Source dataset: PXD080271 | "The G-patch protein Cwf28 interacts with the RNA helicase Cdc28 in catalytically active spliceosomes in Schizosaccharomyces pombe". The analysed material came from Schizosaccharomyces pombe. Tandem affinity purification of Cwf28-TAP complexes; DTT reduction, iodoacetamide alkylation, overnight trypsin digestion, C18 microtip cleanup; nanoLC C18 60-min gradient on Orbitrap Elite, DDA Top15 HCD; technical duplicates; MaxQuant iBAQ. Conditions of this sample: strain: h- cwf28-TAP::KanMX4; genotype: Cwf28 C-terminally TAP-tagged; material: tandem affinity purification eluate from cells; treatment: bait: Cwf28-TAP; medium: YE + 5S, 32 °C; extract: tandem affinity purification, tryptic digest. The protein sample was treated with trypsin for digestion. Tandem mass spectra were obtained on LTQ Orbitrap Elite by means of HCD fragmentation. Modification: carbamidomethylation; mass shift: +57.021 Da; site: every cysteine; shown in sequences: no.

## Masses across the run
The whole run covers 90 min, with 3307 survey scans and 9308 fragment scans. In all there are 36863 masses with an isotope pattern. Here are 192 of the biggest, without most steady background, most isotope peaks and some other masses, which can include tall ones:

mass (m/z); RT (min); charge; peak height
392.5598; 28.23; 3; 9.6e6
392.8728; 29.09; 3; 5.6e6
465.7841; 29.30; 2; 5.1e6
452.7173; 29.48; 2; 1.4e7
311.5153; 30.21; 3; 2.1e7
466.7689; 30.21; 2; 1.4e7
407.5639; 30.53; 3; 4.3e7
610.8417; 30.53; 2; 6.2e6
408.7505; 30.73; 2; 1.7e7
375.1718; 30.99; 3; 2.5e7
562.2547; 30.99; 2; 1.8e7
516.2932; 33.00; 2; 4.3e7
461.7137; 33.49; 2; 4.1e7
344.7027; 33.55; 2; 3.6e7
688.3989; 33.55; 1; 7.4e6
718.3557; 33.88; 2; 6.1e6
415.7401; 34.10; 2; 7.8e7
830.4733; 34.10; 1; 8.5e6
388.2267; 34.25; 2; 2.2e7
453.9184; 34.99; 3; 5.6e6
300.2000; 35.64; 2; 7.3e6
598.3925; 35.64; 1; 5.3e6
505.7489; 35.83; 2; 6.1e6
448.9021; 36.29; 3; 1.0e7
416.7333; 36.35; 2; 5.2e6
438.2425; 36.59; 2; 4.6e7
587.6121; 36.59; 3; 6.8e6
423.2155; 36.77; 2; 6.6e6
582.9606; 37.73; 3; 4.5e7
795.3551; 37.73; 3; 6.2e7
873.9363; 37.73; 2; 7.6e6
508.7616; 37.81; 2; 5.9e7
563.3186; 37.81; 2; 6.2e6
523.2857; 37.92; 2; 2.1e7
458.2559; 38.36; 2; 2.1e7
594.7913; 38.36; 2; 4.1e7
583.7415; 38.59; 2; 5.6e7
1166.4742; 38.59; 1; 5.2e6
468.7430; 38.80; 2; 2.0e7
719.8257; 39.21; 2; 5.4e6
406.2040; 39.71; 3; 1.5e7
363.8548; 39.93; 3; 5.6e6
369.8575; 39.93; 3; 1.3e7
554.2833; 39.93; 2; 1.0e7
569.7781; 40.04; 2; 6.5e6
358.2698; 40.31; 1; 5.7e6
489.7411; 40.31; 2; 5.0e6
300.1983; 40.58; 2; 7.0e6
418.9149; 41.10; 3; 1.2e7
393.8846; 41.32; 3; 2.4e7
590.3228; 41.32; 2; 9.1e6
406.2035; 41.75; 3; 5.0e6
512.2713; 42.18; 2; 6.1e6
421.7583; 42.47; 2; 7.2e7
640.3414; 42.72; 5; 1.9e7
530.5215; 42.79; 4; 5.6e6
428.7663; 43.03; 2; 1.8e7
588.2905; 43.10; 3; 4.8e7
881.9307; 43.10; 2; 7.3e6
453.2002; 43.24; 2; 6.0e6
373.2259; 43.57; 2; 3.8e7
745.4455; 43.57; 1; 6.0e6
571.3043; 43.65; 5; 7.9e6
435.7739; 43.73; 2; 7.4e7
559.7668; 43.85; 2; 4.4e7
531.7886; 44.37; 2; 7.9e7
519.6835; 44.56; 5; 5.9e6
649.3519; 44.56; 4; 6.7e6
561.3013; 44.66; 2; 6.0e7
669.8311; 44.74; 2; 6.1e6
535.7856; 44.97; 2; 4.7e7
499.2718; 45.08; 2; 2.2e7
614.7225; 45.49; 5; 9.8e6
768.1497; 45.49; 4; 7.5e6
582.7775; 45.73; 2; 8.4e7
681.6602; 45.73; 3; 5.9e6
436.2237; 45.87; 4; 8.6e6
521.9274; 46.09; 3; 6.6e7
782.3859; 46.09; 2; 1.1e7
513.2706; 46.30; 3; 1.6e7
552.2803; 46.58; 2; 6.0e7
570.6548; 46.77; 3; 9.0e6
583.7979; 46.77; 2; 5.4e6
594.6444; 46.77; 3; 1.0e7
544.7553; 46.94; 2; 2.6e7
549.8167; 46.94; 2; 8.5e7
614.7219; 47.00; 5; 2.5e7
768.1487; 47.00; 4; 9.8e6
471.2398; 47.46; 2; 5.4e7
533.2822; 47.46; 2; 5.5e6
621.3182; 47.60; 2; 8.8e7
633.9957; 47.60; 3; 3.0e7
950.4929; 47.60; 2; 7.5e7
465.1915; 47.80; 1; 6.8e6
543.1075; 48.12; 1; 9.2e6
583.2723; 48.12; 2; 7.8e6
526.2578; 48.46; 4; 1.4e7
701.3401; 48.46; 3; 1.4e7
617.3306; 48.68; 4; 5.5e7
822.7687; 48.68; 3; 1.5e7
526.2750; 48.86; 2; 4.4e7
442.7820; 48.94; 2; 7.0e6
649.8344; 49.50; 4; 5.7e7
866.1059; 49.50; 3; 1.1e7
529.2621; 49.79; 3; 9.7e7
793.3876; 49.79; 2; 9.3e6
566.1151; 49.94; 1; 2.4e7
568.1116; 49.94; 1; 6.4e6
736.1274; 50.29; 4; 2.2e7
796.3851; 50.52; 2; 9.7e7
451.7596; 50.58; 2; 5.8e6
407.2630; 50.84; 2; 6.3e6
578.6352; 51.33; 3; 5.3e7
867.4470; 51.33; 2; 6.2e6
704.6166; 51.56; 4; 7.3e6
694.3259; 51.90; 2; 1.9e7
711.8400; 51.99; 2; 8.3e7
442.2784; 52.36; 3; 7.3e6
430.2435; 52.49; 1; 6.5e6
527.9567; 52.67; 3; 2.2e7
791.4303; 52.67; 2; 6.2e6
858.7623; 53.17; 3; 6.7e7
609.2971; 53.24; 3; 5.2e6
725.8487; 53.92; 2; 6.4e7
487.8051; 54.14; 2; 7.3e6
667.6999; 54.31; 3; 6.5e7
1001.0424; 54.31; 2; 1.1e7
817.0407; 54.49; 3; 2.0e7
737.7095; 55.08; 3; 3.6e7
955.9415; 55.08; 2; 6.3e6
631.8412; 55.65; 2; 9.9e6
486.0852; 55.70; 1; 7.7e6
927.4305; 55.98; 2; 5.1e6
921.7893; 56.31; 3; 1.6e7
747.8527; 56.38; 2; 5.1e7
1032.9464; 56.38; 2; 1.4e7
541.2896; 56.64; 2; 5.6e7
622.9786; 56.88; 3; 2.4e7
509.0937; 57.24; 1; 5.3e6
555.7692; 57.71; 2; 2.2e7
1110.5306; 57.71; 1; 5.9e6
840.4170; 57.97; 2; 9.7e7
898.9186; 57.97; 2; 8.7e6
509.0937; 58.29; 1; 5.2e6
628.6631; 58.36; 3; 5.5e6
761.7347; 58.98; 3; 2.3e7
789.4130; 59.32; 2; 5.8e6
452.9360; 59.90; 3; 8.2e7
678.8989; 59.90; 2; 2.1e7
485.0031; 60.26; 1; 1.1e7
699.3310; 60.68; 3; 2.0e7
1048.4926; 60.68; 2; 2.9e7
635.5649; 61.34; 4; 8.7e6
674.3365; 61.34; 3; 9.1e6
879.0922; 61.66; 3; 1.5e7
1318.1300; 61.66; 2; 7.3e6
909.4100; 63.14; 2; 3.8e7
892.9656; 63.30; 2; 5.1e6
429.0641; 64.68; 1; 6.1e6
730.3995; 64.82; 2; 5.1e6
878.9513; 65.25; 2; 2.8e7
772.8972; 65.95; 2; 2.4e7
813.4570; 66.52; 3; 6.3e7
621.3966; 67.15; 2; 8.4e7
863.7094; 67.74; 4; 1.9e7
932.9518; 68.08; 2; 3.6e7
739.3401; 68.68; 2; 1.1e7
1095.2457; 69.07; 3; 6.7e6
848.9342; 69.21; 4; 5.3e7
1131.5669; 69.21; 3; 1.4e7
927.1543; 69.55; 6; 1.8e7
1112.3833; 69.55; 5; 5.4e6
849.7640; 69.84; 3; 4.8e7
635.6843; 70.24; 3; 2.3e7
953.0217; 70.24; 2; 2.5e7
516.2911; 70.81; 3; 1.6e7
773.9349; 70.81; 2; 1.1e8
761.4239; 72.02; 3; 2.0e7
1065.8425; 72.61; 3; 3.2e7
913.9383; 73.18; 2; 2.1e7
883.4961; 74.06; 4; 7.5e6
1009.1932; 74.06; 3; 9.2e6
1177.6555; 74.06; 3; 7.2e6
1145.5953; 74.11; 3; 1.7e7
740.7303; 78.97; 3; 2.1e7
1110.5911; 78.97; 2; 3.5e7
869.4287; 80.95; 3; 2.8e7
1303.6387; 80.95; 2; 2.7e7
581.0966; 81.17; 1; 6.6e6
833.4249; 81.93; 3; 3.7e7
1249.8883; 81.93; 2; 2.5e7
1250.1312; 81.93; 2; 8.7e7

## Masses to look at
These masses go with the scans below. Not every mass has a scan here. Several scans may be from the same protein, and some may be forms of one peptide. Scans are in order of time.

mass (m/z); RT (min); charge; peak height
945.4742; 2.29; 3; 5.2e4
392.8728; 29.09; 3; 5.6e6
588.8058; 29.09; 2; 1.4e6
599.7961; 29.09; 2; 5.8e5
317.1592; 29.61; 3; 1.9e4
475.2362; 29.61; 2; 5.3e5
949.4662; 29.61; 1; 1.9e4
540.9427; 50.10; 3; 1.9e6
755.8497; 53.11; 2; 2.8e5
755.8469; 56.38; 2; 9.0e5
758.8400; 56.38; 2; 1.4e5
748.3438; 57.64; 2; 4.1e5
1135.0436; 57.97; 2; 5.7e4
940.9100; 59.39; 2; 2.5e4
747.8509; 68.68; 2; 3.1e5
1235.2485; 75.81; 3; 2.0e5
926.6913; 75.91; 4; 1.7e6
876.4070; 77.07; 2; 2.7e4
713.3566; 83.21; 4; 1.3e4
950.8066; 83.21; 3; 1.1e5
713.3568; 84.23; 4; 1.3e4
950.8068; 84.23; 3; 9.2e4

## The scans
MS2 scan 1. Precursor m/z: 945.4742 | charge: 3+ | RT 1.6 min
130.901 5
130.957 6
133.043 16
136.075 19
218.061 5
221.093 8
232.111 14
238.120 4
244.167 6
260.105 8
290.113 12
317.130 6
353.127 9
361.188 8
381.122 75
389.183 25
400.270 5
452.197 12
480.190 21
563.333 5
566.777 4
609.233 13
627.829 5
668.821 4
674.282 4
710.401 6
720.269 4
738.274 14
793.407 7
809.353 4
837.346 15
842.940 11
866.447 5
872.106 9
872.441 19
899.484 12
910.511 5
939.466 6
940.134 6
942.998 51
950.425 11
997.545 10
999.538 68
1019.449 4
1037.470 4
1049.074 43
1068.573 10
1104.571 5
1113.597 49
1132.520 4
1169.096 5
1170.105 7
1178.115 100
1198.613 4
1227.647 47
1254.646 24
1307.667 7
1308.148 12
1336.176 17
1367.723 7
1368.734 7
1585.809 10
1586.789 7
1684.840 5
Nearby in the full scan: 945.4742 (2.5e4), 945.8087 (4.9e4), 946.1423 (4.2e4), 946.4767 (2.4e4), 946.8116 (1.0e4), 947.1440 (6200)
Candidate peptides:
* YGCVEEVLSIVSMLGEASSLFYRPK - 99%
Source protein: Pre-mRNA-splicing factor ATP-dependent RNA helicase-like protein cdc28 (cdc28, Q10752)
Peak identities:
244.167	y2
400.270	y3
563.333	y4
710.401	y5
910.511	y7
997.545	y8
1068.573	y9
1254.646	y11
627.829	y11^2
1367.723	y12
1585.809	y14
793.407	y14^2
842.940	y15^2
899.484	y16^2
942.998	y17^2
999.538	y18^2
1049.074	y19^2
1113.597	y20^2
1178.115	y21^2
1227.647	y22^2
1307.667	y23^2
1336.176	y24^2
221.093	b2
381.122	b3
480.190	b4
609.233	b5
738.274	b6
837.346	b7
950.425	b8
1037.470	b9
1104.571	y20-18^2
1169.096	y21-18^2
720.269	b6-18
1019.449	b9-18
1132.520	b10-18
353.127	a3
452.197	a4
809.353	a7
939.466	p-18^3
218.061	GC internal
232.111	CV-28 internal
260.105	CV internal
317.130	GCV internal
389.183	SMLG internal
133.043	imm. C(cam)
136.075	imm. Y
1368.734	y12 M+1

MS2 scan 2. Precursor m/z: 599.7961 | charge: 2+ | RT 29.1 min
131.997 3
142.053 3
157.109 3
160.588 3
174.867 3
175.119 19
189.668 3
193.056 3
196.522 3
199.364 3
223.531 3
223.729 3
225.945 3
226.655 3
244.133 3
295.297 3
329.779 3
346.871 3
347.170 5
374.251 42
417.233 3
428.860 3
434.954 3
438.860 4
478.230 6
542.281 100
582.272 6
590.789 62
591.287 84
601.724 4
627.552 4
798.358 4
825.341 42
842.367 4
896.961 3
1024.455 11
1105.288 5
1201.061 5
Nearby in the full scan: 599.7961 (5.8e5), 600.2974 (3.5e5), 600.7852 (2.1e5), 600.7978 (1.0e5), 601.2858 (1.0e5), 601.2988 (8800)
Candidate peptides:
* DKIMEADKAR and a sodium ion in place of a proton (+21.982 Da), position not fixed by the fragments - 70%
Source protein: Pre-mRNA-splicing factor ATP-dependent RNA helicase-like protein cdc28 (cdc28, Q10752), if the peptide is right
Peak identities:
175.119	y1
374.251	y3
842.367	y7
478.230	y8^2
542.281	y9^2
244.133	b2
825.341	b7
1024.455	b9
157.109	y1-18
347.170	y6-18^2
590.789	p-18^2
591.287	p-17^2

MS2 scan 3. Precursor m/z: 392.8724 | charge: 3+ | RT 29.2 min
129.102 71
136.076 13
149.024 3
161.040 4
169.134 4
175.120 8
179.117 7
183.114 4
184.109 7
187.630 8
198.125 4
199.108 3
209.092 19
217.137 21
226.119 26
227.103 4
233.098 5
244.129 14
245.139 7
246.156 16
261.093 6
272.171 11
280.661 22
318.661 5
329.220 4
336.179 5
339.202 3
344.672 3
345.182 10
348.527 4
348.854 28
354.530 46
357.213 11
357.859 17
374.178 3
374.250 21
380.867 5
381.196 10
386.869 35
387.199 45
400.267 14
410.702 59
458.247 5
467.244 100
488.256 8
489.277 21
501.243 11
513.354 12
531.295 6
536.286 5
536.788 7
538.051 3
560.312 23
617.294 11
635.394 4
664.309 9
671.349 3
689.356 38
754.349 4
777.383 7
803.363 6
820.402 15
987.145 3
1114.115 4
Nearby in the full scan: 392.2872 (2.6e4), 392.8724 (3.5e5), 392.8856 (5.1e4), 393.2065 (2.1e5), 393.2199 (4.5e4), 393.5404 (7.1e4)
Candidate peptides:
* DKIMEADKAR - 99%
Source protein: Pre-mRNA-splicing factor ATP-dependent RNA helicase-like protein cdc28 (cdc28, Q10752)
Peak identities:
175.120	y1
246.156	y2
374.250	y3
187.630	y3^2
489.277	y4
245.139	y4^2
560.312	y5
280.661	y5^2
689.356	y6
345.182	y6^2
820.402	y7
410.702	y7^2
467.244	y8^2
531.295	y9^2
354.530	y9^3
244.129	b2
357.213	b3
488.256	b4
617.294	b5
344.672	b6^2
803.363	b7
179.117	y3-17^2
671.349	y6-18
336.179	y6-18^2
226.119	b2-18
227.103	b2-17
339.202	b3-18
329.220	a3
386.869	p-18^3
387.199	p-17^3
261.093	ME internal

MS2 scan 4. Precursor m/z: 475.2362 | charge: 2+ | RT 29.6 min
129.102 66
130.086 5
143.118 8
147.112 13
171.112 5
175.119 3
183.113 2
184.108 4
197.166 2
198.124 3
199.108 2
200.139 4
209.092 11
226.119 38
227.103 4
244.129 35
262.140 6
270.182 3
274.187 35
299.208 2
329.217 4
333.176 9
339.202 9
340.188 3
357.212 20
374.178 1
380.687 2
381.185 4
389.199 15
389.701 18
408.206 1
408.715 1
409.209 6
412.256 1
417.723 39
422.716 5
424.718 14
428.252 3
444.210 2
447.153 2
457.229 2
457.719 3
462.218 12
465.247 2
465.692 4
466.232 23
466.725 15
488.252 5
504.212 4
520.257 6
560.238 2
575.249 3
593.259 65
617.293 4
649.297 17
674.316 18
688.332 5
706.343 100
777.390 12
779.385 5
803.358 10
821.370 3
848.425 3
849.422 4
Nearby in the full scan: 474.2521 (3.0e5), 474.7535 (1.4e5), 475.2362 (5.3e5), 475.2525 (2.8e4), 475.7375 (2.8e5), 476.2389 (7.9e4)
Relative to scan 3, this peptide measures about 227.14 Da lighter. Recurring here: scan 3's b2, b3, b4, b5 and b7. Moved by the same mass: that scan's y3 to 147.112 (y1 here), y4 to 262.140 (y2 here), y5 to 333.176 (y3 here), y6 to 462.218 (y4 here), y7 to 593.259 (y5 here).
Candidate peptides:
* DKIMEADK - 99%
Source protein: Pre-mRNA-splicing factor ATP-dependent RNA helicase-like protein cdc28 (cdc28, Q10752)
Peak identities:
147.112	y1
262.140	y2
333.176	y3
462.218	y4
593.259	y5
706.343	y6
417.723	y7^2
244.129	b2
357.212	b3
488.252	b4
617.293	b5
688.332	b6
803.358	b7
129.102	y1-18
130.086	y1-17
444.210	y4-18
575.249	y5-18
408.715	y7-18^2
409.209	y7-17^2
226.119	b2-18
227.103	b2-17
339.202	b3-18
340.188	b3-17
329.217	a3
466.232	p-18^2
466.725	p-17^2
447.153	MEAD internal

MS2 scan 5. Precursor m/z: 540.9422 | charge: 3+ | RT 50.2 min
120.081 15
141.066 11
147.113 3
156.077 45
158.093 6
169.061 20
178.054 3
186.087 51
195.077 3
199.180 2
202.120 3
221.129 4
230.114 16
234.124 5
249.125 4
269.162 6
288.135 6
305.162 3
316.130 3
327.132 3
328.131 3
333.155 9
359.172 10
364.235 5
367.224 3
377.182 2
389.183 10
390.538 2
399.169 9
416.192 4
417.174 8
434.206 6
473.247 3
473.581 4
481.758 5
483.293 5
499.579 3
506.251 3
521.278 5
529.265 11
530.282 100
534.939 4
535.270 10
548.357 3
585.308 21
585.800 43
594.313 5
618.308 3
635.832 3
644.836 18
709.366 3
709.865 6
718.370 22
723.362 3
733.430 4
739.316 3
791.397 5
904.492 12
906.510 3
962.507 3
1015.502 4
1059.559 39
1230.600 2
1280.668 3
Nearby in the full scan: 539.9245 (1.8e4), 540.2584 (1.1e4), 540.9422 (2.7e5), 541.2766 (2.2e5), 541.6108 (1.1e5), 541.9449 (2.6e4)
Candidate peptides:
* ANFTQPGGDHLTLLH - 99%
Source protein: Pre-mRNA-splicing factor ATP-dependent RNA helicase-like protein cdc28 (cdc28, Q10752)
Peak identities:
156.077	y1
269.162	y2
483.293	y4
733.430	y6
367.224	y6^2
962.507	y9
481.758	y9^2
1059.559	y10
530.282	y10^2
594.313	y11^2
644.836	y12^2
718.370	y13^2
186.087	b2
333.155	b3
434.206	b4
364.235	y3-18
521.278	y10-18^2
585.308	y11-18^2
585.800	y11-17^2
635.832	y12-18^2
709.366	y13-18^2
709.865	y13-17^2
169.061	b2-17
316.130	b3-17
416.192	b4-18
417.174	b4-17
158.093	a2
305.162	a3
534.939	p-18^3
535.270	p-17^3
202.120	TQ-28 internal
221.129	FT-28 internal
230.114	TQ internal
249.125	FT internal
327.132	PGGD internal
359.172	FTQ-18 internal
377.182	FTQ internal
120.081	imm. F

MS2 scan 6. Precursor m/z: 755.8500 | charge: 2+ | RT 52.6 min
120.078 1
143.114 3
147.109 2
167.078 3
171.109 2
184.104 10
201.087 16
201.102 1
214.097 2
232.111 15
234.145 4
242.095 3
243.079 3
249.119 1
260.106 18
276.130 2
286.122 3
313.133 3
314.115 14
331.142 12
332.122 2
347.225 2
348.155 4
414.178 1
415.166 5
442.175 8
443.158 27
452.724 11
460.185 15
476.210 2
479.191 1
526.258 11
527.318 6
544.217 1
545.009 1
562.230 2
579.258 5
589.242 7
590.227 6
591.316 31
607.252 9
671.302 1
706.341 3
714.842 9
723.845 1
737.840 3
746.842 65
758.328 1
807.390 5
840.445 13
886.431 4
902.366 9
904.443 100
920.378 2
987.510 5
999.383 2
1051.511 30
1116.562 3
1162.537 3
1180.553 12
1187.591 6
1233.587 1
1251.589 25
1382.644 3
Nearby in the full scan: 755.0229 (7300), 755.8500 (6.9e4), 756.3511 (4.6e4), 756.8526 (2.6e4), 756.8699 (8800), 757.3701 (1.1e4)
Candidate peptides:
* QMAEFPTDPM[+15.9949]LSK - 99%
Source protein: Pre-mRNA-splicing factor ATP-dependent RNA helicase-like protein cdc28 (cdc28, Q10752)
Peak identities:
234.145	y2
347.225	y3
591.316	y5
706.341	y6
807.390	y7
904.443	y8
452.724	y8^2
1051.511	y9
526.258	y9^2
1180.553	y10
1251.589	y11
260.106	b2
331.142	b3
460.185	b4
607.252	b5
920.378	b8
527.318	y5-64
840.445	y8-64
886.431	y8-18
987.510	y9-64
1116.562	y10-64
1162.537	y10-18
1187.591	y11-64
1233.587	y11-18
242.095	b2-18
243.079	b2-17
313.133	b3-18
314.115	b3-17
442.175	b4-18
443.158	b4-17
589.242	b5-18
590.227	b5-17
902.366	b8-18
232.111	a2
579.258	a5
723.845	p-64^2
746.842	p-18^2
201.087	AE internal
348.155	AEF internal
671.302	PTDPM[+15.9949]L internal

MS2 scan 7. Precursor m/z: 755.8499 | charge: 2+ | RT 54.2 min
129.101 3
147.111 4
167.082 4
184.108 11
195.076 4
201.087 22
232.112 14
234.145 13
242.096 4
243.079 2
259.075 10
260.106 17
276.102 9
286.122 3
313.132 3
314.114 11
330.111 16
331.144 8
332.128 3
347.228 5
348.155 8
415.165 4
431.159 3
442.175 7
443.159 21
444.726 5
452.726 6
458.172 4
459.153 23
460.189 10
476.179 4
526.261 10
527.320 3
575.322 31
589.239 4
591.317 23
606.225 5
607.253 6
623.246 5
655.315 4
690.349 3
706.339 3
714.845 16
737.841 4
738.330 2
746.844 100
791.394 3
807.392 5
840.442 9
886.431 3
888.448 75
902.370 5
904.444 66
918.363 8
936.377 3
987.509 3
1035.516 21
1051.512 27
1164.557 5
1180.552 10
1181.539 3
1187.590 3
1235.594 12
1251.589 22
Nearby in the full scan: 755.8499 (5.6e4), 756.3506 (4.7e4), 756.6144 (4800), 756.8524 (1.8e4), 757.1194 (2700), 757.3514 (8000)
The same precursor as scan 6, but 2 min later. Recurring here: scan 6's y6, y7, y8, y8^2, y9, y9^2, y10 and y11.
Candidate peptides:
* QMAEFPTDPM[+15.9949]LSK - 95%
Source protein: Pre-mRNA-splicing factor ATP-dependent RNA helicase-like protein cdc28 (cdc28, Q10752)
Peak identities:
147.111	y1
234.145	y2
347.228	y3
591.317	y5
706.339	y6
807.392	y7
904.444	y8
452.726	y8^2
1051.512	y9
526.261	y9^2
1180.552	y10
1251.589	y11
260.106	b2
331.144	b3
460.189	b4
607.253	b5
129.101	y1-18
527.320	y5-64
840.442	y8-64
886.431	y8-18
987.509	y9-64
1187.590	y11-64
242.096	b2-18
243.079	b2-17
313.132	b3-18
314.114	b3-17
442.175	b4-18
443.159	b4-17
589.239	b5-18
902.370	b8-18
232.112	a2
746.844	p-18^2
201.087	AE internal
332.128	MAE internal
348.155	AEF internal

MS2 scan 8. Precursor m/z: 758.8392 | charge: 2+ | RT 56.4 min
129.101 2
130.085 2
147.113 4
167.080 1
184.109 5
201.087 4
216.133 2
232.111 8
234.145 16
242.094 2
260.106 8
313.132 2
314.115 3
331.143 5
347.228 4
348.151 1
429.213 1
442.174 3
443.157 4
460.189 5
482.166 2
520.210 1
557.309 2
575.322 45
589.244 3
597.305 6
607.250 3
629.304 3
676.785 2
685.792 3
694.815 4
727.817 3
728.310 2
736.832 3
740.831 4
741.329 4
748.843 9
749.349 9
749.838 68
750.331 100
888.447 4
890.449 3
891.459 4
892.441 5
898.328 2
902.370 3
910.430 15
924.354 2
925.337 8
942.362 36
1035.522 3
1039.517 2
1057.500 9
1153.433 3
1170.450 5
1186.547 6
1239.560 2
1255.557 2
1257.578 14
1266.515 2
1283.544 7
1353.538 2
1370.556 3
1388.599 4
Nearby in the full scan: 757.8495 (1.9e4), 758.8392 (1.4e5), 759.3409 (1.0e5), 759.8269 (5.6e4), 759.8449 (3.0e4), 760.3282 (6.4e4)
Against scan 6, this peptide measures about 5.98 Da heavier. Recurring here: scan 6's b2, b3, b4, b5, y2 and y3. Moved by the same mass: that scan's y8 to 910.430, y9 to 1057.500, y10 to 1186.547, y11 to 1257.578.
Candidate peptides:
* QMAEFPTDPMLSK and a sodium ion in place of a proton (+21.982 Da), position not fixed by the fragments - 90%
Source protein: Pre-mRNA-splicing factor ATP-dependent RNA helicase-like protein cdc28 (cdc28, Q10752)
Peak identities:
147.113	y1
234.145	y2
347.228	y3
575.322	y5
910.430	y8
1057.500	y9
1186.547	y10
1257.578	y11
694.815	y12^2
260.106	b2
331.143	b3
460.189	b4
607.250	b5
942.362	b8
1170.450	b10
1283.544	b11
129.101	y1-18
130.085	y1-17
216.133	y2-18
557.309	y5-18
348.151	y6-17^2
1239.560	y11-18
242.094	b2-18
313.132	b3-18
314.115	b3-17
442.174	b4-18
443.157	b4-17
589.244	b5-18
924.354	b8-18
925.337	b8-17
1153.433	b10-17
1266.515	b11-17
1353.538	b12-17
232.111	a2
749.838	p-18^2
750.331	p-17^2
201.087	AE internal
429.213	PMLS internal

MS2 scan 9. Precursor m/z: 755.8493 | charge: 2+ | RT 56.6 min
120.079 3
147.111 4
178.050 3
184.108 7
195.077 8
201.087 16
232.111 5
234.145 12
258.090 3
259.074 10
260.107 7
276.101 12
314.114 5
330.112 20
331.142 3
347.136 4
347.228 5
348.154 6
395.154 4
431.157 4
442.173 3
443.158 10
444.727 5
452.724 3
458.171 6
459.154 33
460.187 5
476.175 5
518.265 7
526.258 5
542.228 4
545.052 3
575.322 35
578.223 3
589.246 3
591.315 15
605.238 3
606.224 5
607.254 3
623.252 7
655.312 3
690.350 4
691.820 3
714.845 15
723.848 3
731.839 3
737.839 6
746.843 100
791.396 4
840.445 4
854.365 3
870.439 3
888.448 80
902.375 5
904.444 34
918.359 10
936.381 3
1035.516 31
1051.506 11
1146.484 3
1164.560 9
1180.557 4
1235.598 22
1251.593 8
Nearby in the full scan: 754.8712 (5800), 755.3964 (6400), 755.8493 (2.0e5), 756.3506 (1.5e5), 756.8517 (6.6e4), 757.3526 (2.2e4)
Same precursor as scan 7, but 2 min later. A modification may sit on another residue here, which would move the fragments between the two sites. Shared peaks include that scan's y1, y2 and y3.
Candidate peptides:
* QM[+15.9949]AEFPTDPMLSK - 99%
Source protein: Pre-mRNA-splicing factor ATP-dependent RNA helicase-like protein cdc28 (cdc28, Q10752)
Peak identities:
147.111	y1
234.145	y2
347.228	y3
575.322	y5
690.350	y6
791.396	y7
888.448	y8
444.727	y8^2
1035.516	y9
518.265	y9^2
1164.560	y10
1235.598	y11
691.820	y12^2
276.101	b2
347.136	b3
623.252	b5
936.381	b8
870.439	y8-18
258.090	b2-18
259.074	b2-17
330.112	b3-17
458.171	b4-18
459.154	b4-17
605.238	b5-18
606.224	b5-17
918.359	b8-18
723.848	p-64^2
746.843	p-18^2
201.087	AE internal
348.154	AEF internal
542.228	PTDPM internal
655.312	PTDPML internal
120.079	imm. F

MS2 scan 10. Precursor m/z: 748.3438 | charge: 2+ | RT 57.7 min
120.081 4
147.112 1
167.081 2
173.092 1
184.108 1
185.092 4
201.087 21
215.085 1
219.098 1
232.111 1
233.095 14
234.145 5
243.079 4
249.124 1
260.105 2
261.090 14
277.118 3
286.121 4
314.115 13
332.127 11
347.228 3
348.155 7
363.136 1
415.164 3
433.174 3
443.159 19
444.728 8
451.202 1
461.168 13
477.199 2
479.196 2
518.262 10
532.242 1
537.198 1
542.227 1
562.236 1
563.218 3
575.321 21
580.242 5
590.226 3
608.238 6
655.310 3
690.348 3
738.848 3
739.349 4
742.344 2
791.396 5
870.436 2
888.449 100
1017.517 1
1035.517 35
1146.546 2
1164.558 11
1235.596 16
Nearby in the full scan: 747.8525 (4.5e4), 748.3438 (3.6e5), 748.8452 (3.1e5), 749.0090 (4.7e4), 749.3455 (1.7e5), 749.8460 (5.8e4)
Compared with scan 9, this peptide measures about 15.01 Da lighter. Shared peaks include scan 9's y6, y7, y8, y8^2, y9, y9^2, y10 and y11. Moved by the same mass: that scan's b2 to 261.090, b3 to 332.127, b5 to 608.238.
Candidate peptides:
* Q[+0.9840]MAEFPTDPMLSK - 99%
Source protein: Pre-mRNA-splicing factor ATP-dependent RNA helicase-like protein cdc28 (cdc28, Q10752)
Peak identities:
147.112	y1
234.145	y2
347.228	y3
575.321	y5
690.348	y6
791.396	y7
888.449	y8
444.728	y8^2
1035.517	y9
518.262	y9^2
1164.558	y10
1235.596	y11
261.090	b2
332.127	b3
461.168	b4
608.238	b5
870.436	y8-18
1146.546	y10-18
243.079	b2-18
314.115	b3-18
443.159	b4-18
590.226	b5-18
233.095	a2
433.174	a4
580.242	a5
173.092	AE-28 internal
201.087	AE internal
249.124	EF-28 internal
277.118	EF internal
348.155	AEF internal
479.196	MAEF internal
542.227	PTDPM internal
655.310	PTDPML internal
120.081	imm. F

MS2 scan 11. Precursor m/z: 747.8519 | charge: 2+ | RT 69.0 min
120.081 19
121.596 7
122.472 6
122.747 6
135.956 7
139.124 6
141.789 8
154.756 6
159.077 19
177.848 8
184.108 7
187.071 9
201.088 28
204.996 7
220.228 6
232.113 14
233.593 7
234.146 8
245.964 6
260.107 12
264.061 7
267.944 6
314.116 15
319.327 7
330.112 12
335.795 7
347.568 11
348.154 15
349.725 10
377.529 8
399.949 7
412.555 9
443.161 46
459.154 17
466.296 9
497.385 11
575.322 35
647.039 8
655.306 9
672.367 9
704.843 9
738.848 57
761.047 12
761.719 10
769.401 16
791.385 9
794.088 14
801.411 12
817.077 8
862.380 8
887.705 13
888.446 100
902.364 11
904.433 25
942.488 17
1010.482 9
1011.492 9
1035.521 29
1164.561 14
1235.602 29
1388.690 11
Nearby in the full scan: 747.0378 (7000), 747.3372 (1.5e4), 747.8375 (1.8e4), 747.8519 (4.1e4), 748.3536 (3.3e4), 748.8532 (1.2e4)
Compared with scan 10, the neutral mass is about 0.98 Da lighter. Shared peaks include that scan's y2, y5, y8, y9, y10 and y11. Moved by the same mass: scan 10's b2 to 260.107.
Candidate peptides:
* QMAEFPTDPMLSK - 99%
Source protein: Pre-mRNA-splicing factor ATP-dependent RNA helicase-like protein cdc28 (cdc28, Q10752)
Peak identities:
234.146	y2
575.322	y5
888.446	y8
1035.521	y9
1164.561	y10
1235.602	y11
260.107	b2
314.116	b3-17
443.161	b4-17
902.364	b8-18
232.113	a2
738.848	p-18^2
201.088	AE internal
348.154	AEF internal
120.081	imm. F

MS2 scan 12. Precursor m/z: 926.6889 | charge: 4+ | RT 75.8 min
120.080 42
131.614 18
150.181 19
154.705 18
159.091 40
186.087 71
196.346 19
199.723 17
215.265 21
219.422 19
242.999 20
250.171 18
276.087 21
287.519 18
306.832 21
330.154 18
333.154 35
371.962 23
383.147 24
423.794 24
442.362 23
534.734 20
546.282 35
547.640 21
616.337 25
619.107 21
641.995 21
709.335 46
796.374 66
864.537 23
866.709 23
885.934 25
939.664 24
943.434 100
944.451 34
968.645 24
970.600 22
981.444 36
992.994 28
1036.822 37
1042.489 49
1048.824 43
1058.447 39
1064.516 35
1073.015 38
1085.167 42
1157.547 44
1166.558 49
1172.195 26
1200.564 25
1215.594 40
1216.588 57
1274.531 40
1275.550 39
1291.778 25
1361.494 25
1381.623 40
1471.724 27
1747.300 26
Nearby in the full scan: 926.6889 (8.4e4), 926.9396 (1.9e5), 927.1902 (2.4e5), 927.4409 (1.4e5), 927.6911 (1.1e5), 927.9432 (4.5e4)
Candidate peptides:
* ANFTQPGGDHLTLLHIWNEWVDTDFSYNWAR - 90%
Source protein: Pre-mRNA-splicing factor ATP-dependent RNA helicase-like protein cdc28 (cdc28, Q10752)
Peak identities:
546.282	y4
709.335	y5
796.374	y6
943.434	y7
1058.447	y8
1274.531	y10
186.087	b2
333.154	b3
1073.015	b19^2
1215.594	b21^2
1064.516	b19-17^2
1157.547	b20-17^2
120.080	imm. F
159.091	imm. W

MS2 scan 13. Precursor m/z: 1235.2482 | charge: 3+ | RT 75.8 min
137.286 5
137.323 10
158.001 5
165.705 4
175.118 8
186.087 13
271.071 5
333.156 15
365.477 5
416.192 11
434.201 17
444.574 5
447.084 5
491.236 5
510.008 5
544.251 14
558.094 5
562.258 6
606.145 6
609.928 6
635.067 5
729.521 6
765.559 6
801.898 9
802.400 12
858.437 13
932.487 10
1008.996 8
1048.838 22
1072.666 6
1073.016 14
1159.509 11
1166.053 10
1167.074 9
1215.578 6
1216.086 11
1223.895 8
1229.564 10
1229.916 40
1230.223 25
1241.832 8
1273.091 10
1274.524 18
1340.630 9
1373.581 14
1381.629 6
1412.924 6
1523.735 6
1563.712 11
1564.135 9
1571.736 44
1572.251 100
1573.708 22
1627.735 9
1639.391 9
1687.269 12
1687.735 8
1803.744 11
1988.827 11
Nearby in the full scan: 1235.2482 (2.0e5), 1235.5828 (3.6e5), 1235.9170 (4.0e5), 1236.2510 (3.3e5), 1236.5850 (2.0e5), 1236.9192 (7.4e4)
Same neutral mass as scan 12, in a different charge state and at about the same time. Recurring here: that scan's b2, b3, b19^2, b21^2 and y10.
Candidate peptides:
* ANFTQPGGDHLTLLHIWNEWVDTDFSYNWAR - 90%
Source protein: Pre-mRNA-splicing factor ATP-dependent RNA helicase-like protein cdc28 (cdc28, Q10752)
Peak identities:
175.118	y1
1159.509	y9
1274.524	y10
1373.581	y11
1988.827	y15
1571.736	y26^2
186.087	b2
333.156	b3
434.201	b4
562.258	b5
801.898	b15^2
858.437	b16^2
1073.016	b19^2
1166.053	b20^2
1215.578	b21^2
1273.091	b22^2
416.192	b4-18
544.251	b5-18
1627.735	b28-18^2
1229.564	p-17^3
802.400	b15^2 M+1
1216.086	b21^2 M+1
1572.251	y26^2 M+1

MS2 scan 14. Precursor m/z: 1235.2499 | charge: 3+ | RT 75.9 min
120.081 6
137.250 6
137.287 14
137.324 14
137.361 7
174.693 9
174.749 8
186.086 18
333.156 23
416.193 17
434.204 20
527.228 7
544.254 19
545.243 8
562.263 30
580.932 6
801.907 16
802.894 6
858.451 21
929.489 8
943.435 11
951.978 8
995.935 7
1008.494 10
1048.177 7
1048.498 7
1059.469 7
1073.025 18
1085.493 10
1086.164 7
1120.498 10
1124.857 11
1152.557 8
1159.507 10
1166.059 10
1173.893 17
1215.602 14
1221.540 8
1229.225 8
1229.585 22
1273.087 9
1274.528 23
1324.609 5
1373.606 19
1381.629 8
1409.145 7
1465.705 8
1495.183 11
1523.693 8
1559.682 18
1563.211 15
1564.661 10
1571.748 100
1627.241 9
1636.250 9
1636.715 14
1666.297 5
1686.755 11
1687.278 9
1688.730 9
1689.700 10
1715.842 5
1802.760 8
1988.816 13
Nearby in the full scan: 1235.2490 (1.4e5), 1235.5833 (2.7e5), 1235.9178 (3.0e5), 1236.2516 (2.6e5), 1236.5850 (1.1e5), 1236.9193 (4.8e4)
The same neutral mass as scan 12, in a different charge state and at about the same time. The peaks in common include that scan's b2, b3, b19^2, b21^2, y7 and y10.
Candidate peptides:
* ANFTQPGGDHLTLLHIWNEWVDTDFSYNWAR - 90%
Source protein: Pre-mRNA-splicing factor ATP-dependent RNA helicase-like protein cdc28 (cdc28, Q10752)
Peak identities:
943.435	y7
1159.507	y9
1274.528	y10
1373.606	y11
1559.682	y12
1688.730	y13
1802.760	y14
1571.748	y26^2
186.086	b2
333.156	b3
434.204	b4
562.263	b5
801.907	b15^2
858.451	b16^2
1008.494	b18^2
1073.025	b19^2
1166.059	b20^2
1215.602	b21^2
1563.211	y26-17^2
1627.241	y27-17^2
416.193	b4-18
544.254	b5-18
545.243	b5-17
1120.498	b11-18
1229.225	p-18^3
1229.585	p-17^3
120.081	imm. F

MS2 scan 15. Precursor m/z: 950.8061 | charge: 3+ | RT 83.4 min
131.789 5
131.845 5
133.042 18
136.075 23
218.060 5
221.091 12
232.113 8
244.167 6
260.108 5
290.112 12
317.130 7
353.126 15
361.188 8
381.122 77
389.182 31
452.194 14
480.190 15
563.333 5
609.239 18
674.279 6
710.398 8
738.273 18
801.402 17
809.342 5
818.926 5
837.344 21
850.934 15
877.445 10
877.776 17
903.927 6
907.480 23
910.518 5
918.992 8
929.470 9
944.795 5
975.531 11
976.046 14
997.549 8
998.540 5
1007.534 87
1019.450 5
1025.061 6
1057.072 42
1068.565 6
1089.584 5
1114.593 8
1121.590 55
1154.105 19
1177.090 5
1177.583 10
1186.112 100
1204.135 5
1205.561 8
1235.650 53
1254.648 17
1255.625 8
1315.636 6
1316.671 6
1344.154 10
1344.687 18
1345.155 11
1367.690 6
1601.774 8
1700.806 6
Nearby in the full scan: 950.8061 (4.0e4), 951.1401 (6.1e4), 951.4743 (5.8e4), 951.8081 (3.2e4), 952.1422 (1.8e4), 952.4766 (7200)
Relative to scan 1, this peptide measures about 16.00 Da heavier. Shared peaks include that scan's b7, y2, y4, y5, y7, y8, y9 and y11. Moved by the same mass, divided by the ion's charge: that scan's y14 to 1601.774, y14^2 to 801.402, y15^2 to 850.934, y16^2 to 907.480, y18^2 to 1007.534.
Candidate peptides:
* YGCVEEVLSIVSM[+15.9949]LGEASSLFYRPK - 99%
Source protein: Pre-mRNA-splicing factor ATP-dependent RNA helicase-like protein cdc28 (cdc28, Q10752)
Peak identities:
244.167	y2
563.333	y4
710.398	y5
910.518	y7
997.549	y8
1068.565	y9
1254.648	y11
1601.774	y14
801.402	y14^2
850.934	y15^2
907.480	y16^2
1007.534	y18^2
1057.072	y19^2
1121.590	y20^2
1186.112	y21^2
1235.650	y22^2
877.445	y23^3
1344.154	y24^2
221.091	b2
381.122	b3
480.190	b4
609.239	b5
738.273	b6
837.344	b7
975.531	y18-64^2
998.540	y18-18^2
1177.090	y21-18^2
1177.583	y21-17^2
1019.450	b9-18
353.126	a3
452.194	a4
929.470	p-64^3
944.795	p-18^3
218.060	GC internal
232.113	CV-28 internal
260.108	CV internal
317.130	GCV internal
133.042	imm. C(cam)
136.075	imm. Y
877.776	y23^3 M+1

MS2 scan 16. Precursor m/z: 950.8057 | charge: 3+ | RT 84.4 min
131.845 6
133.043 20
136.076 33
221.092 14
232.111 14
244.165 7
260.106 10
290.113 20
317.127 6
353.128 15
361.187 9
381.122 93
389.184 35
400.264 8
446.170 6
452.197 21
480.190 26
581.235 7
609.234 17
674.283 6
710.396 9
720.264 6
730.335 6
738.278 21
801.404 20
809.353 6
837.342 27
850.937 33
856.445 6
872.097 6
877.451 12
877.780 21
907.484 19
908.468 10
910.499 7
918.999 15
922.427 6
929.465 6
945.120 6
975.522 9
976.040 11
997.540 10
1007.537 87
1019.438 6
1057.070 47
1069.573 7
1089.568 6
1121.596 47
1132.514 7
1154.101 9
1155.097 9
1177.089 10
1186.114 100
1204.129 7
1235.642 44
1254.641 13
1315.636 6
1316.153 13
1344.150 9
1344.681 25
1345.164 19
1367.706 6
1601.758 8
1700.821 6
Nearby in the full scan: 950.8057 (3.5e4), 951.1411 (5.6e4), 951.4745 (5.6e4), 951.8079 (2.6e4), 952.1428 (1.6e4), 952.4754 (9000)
The same precursor as scan 15. Shared peaks include that scan's y14^2, y15^2, y16^2, y18^2, y19^2, y20^2, y21^2 and y22^2.
Candidate peptides:
* YGCVEEVLSIVSM[+15.9949]LGEASSLFYRPK - 99%
Source protein: Pre-mRNA-splicing factor ATP-dependent RNA helicase-like protein cdc28 (cdc28, Q10752)
Peak identities:
244.165	y2
400.264	y3
710.396	y5
910.499	y7
997.540	y8
1254.641	y11
801.404	y14^2
850.937	y15^2
907.484	y16^2
1007.537	y18^2
1057.070	y19^2
1121.596	y20^2
1186.114	y21^2
1235.642	y22^2
221.092	b2
381.122	b3
480.190	b4
609.234	b5
738.278	b6
837.342	b7
720.264	b6-18
1019.438	b9-18
353.128	a3
452.197	a4
581.235	a5
809.353	a7
945.120	p-17^3
232.111	CV-28 internal
260.106	CV internal
317.127	GCV internal
446.170	GCVE internal
133.043	imm. C(cam)
136.076	imm. Y

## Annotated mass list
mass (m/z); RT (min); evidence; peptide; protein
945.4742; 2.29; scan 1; YGCVEEVLSIVSMLGEASSLFYRPK; cdc28
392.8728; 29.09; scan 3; DKIMEADKAR; cdc28
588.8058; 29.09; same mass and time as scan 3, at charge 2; DKIMEADKAR; cdc28
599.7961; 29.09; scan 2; DKIMEADKAR and a sodium ion in place of a proton (+21.982 Da), position not fixed by the fragments (uncertain); cdc28, if the peptide is right
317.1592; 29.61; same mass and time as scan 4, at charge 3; DKIMEADK; cdc28
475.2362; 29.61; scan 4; DKIMEADK; cdc28
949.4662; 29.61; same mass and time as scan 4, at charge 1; DKIMEADK; cdc28
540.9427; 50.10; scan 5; ANFTQPGGDHLTLLH; cdc28
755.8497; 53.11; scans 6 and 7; QMAEFPTDPM[+15.9949]LSK; cdc28
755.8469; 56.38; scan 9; QM[+15.9949]AEFPTDPMLSK; cdc28
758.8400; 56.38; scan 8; QMAEFPTDPMLSK with a sodium ion in place of a proton (+21.982 Da); the site is not settled; cdc28
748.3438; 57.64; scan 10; Q[+0.9840]MAEFPTDPMLSK; cdc28
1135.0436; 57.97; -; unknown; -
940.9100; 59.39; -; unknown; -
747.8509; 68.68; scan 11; QMAEFPTDPMLSK; cdc28
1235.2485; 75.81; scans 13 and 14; ANFTQPGGDHLTLLHIWNEWVDTDFSYNWAR; cdc28
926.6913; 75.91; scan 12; ANFTQPGGDHLTLLHIWNEWVDTDFSYNWAR; cdc28
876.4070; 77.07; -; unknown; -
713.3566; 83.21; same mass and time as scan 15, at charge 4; YGCVEEVLSIVSM[+15.9949]LGEASSLFYRPK; cdc28
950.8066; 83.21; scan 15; YGCVEEVLSIVSM[+15.9949]LGEASSLFYRPK; cdc28
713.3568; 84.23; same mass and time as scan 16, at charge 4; YGCVEEVLSIVSM[+15.9949]LGEASSLFYRPK; cdc28
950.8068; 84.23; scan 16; YGCVEEVLSIVSM[+15.9949]LGEASSLFYRPK; cdc28

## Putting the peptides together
- Scans 1, 3, 4, 5, 6, 7, 8, 9, 10, 11, 12, 13, 14, 15 and 16: 6 peptides of Pre-mRNA-splicing factor ATP-dependent RNA helicase-like protein cdc28 (cdc28, Q10752). These scans cover residues 833-845 and 853-918 of its 1055 residues. Scan 2 may belong here too.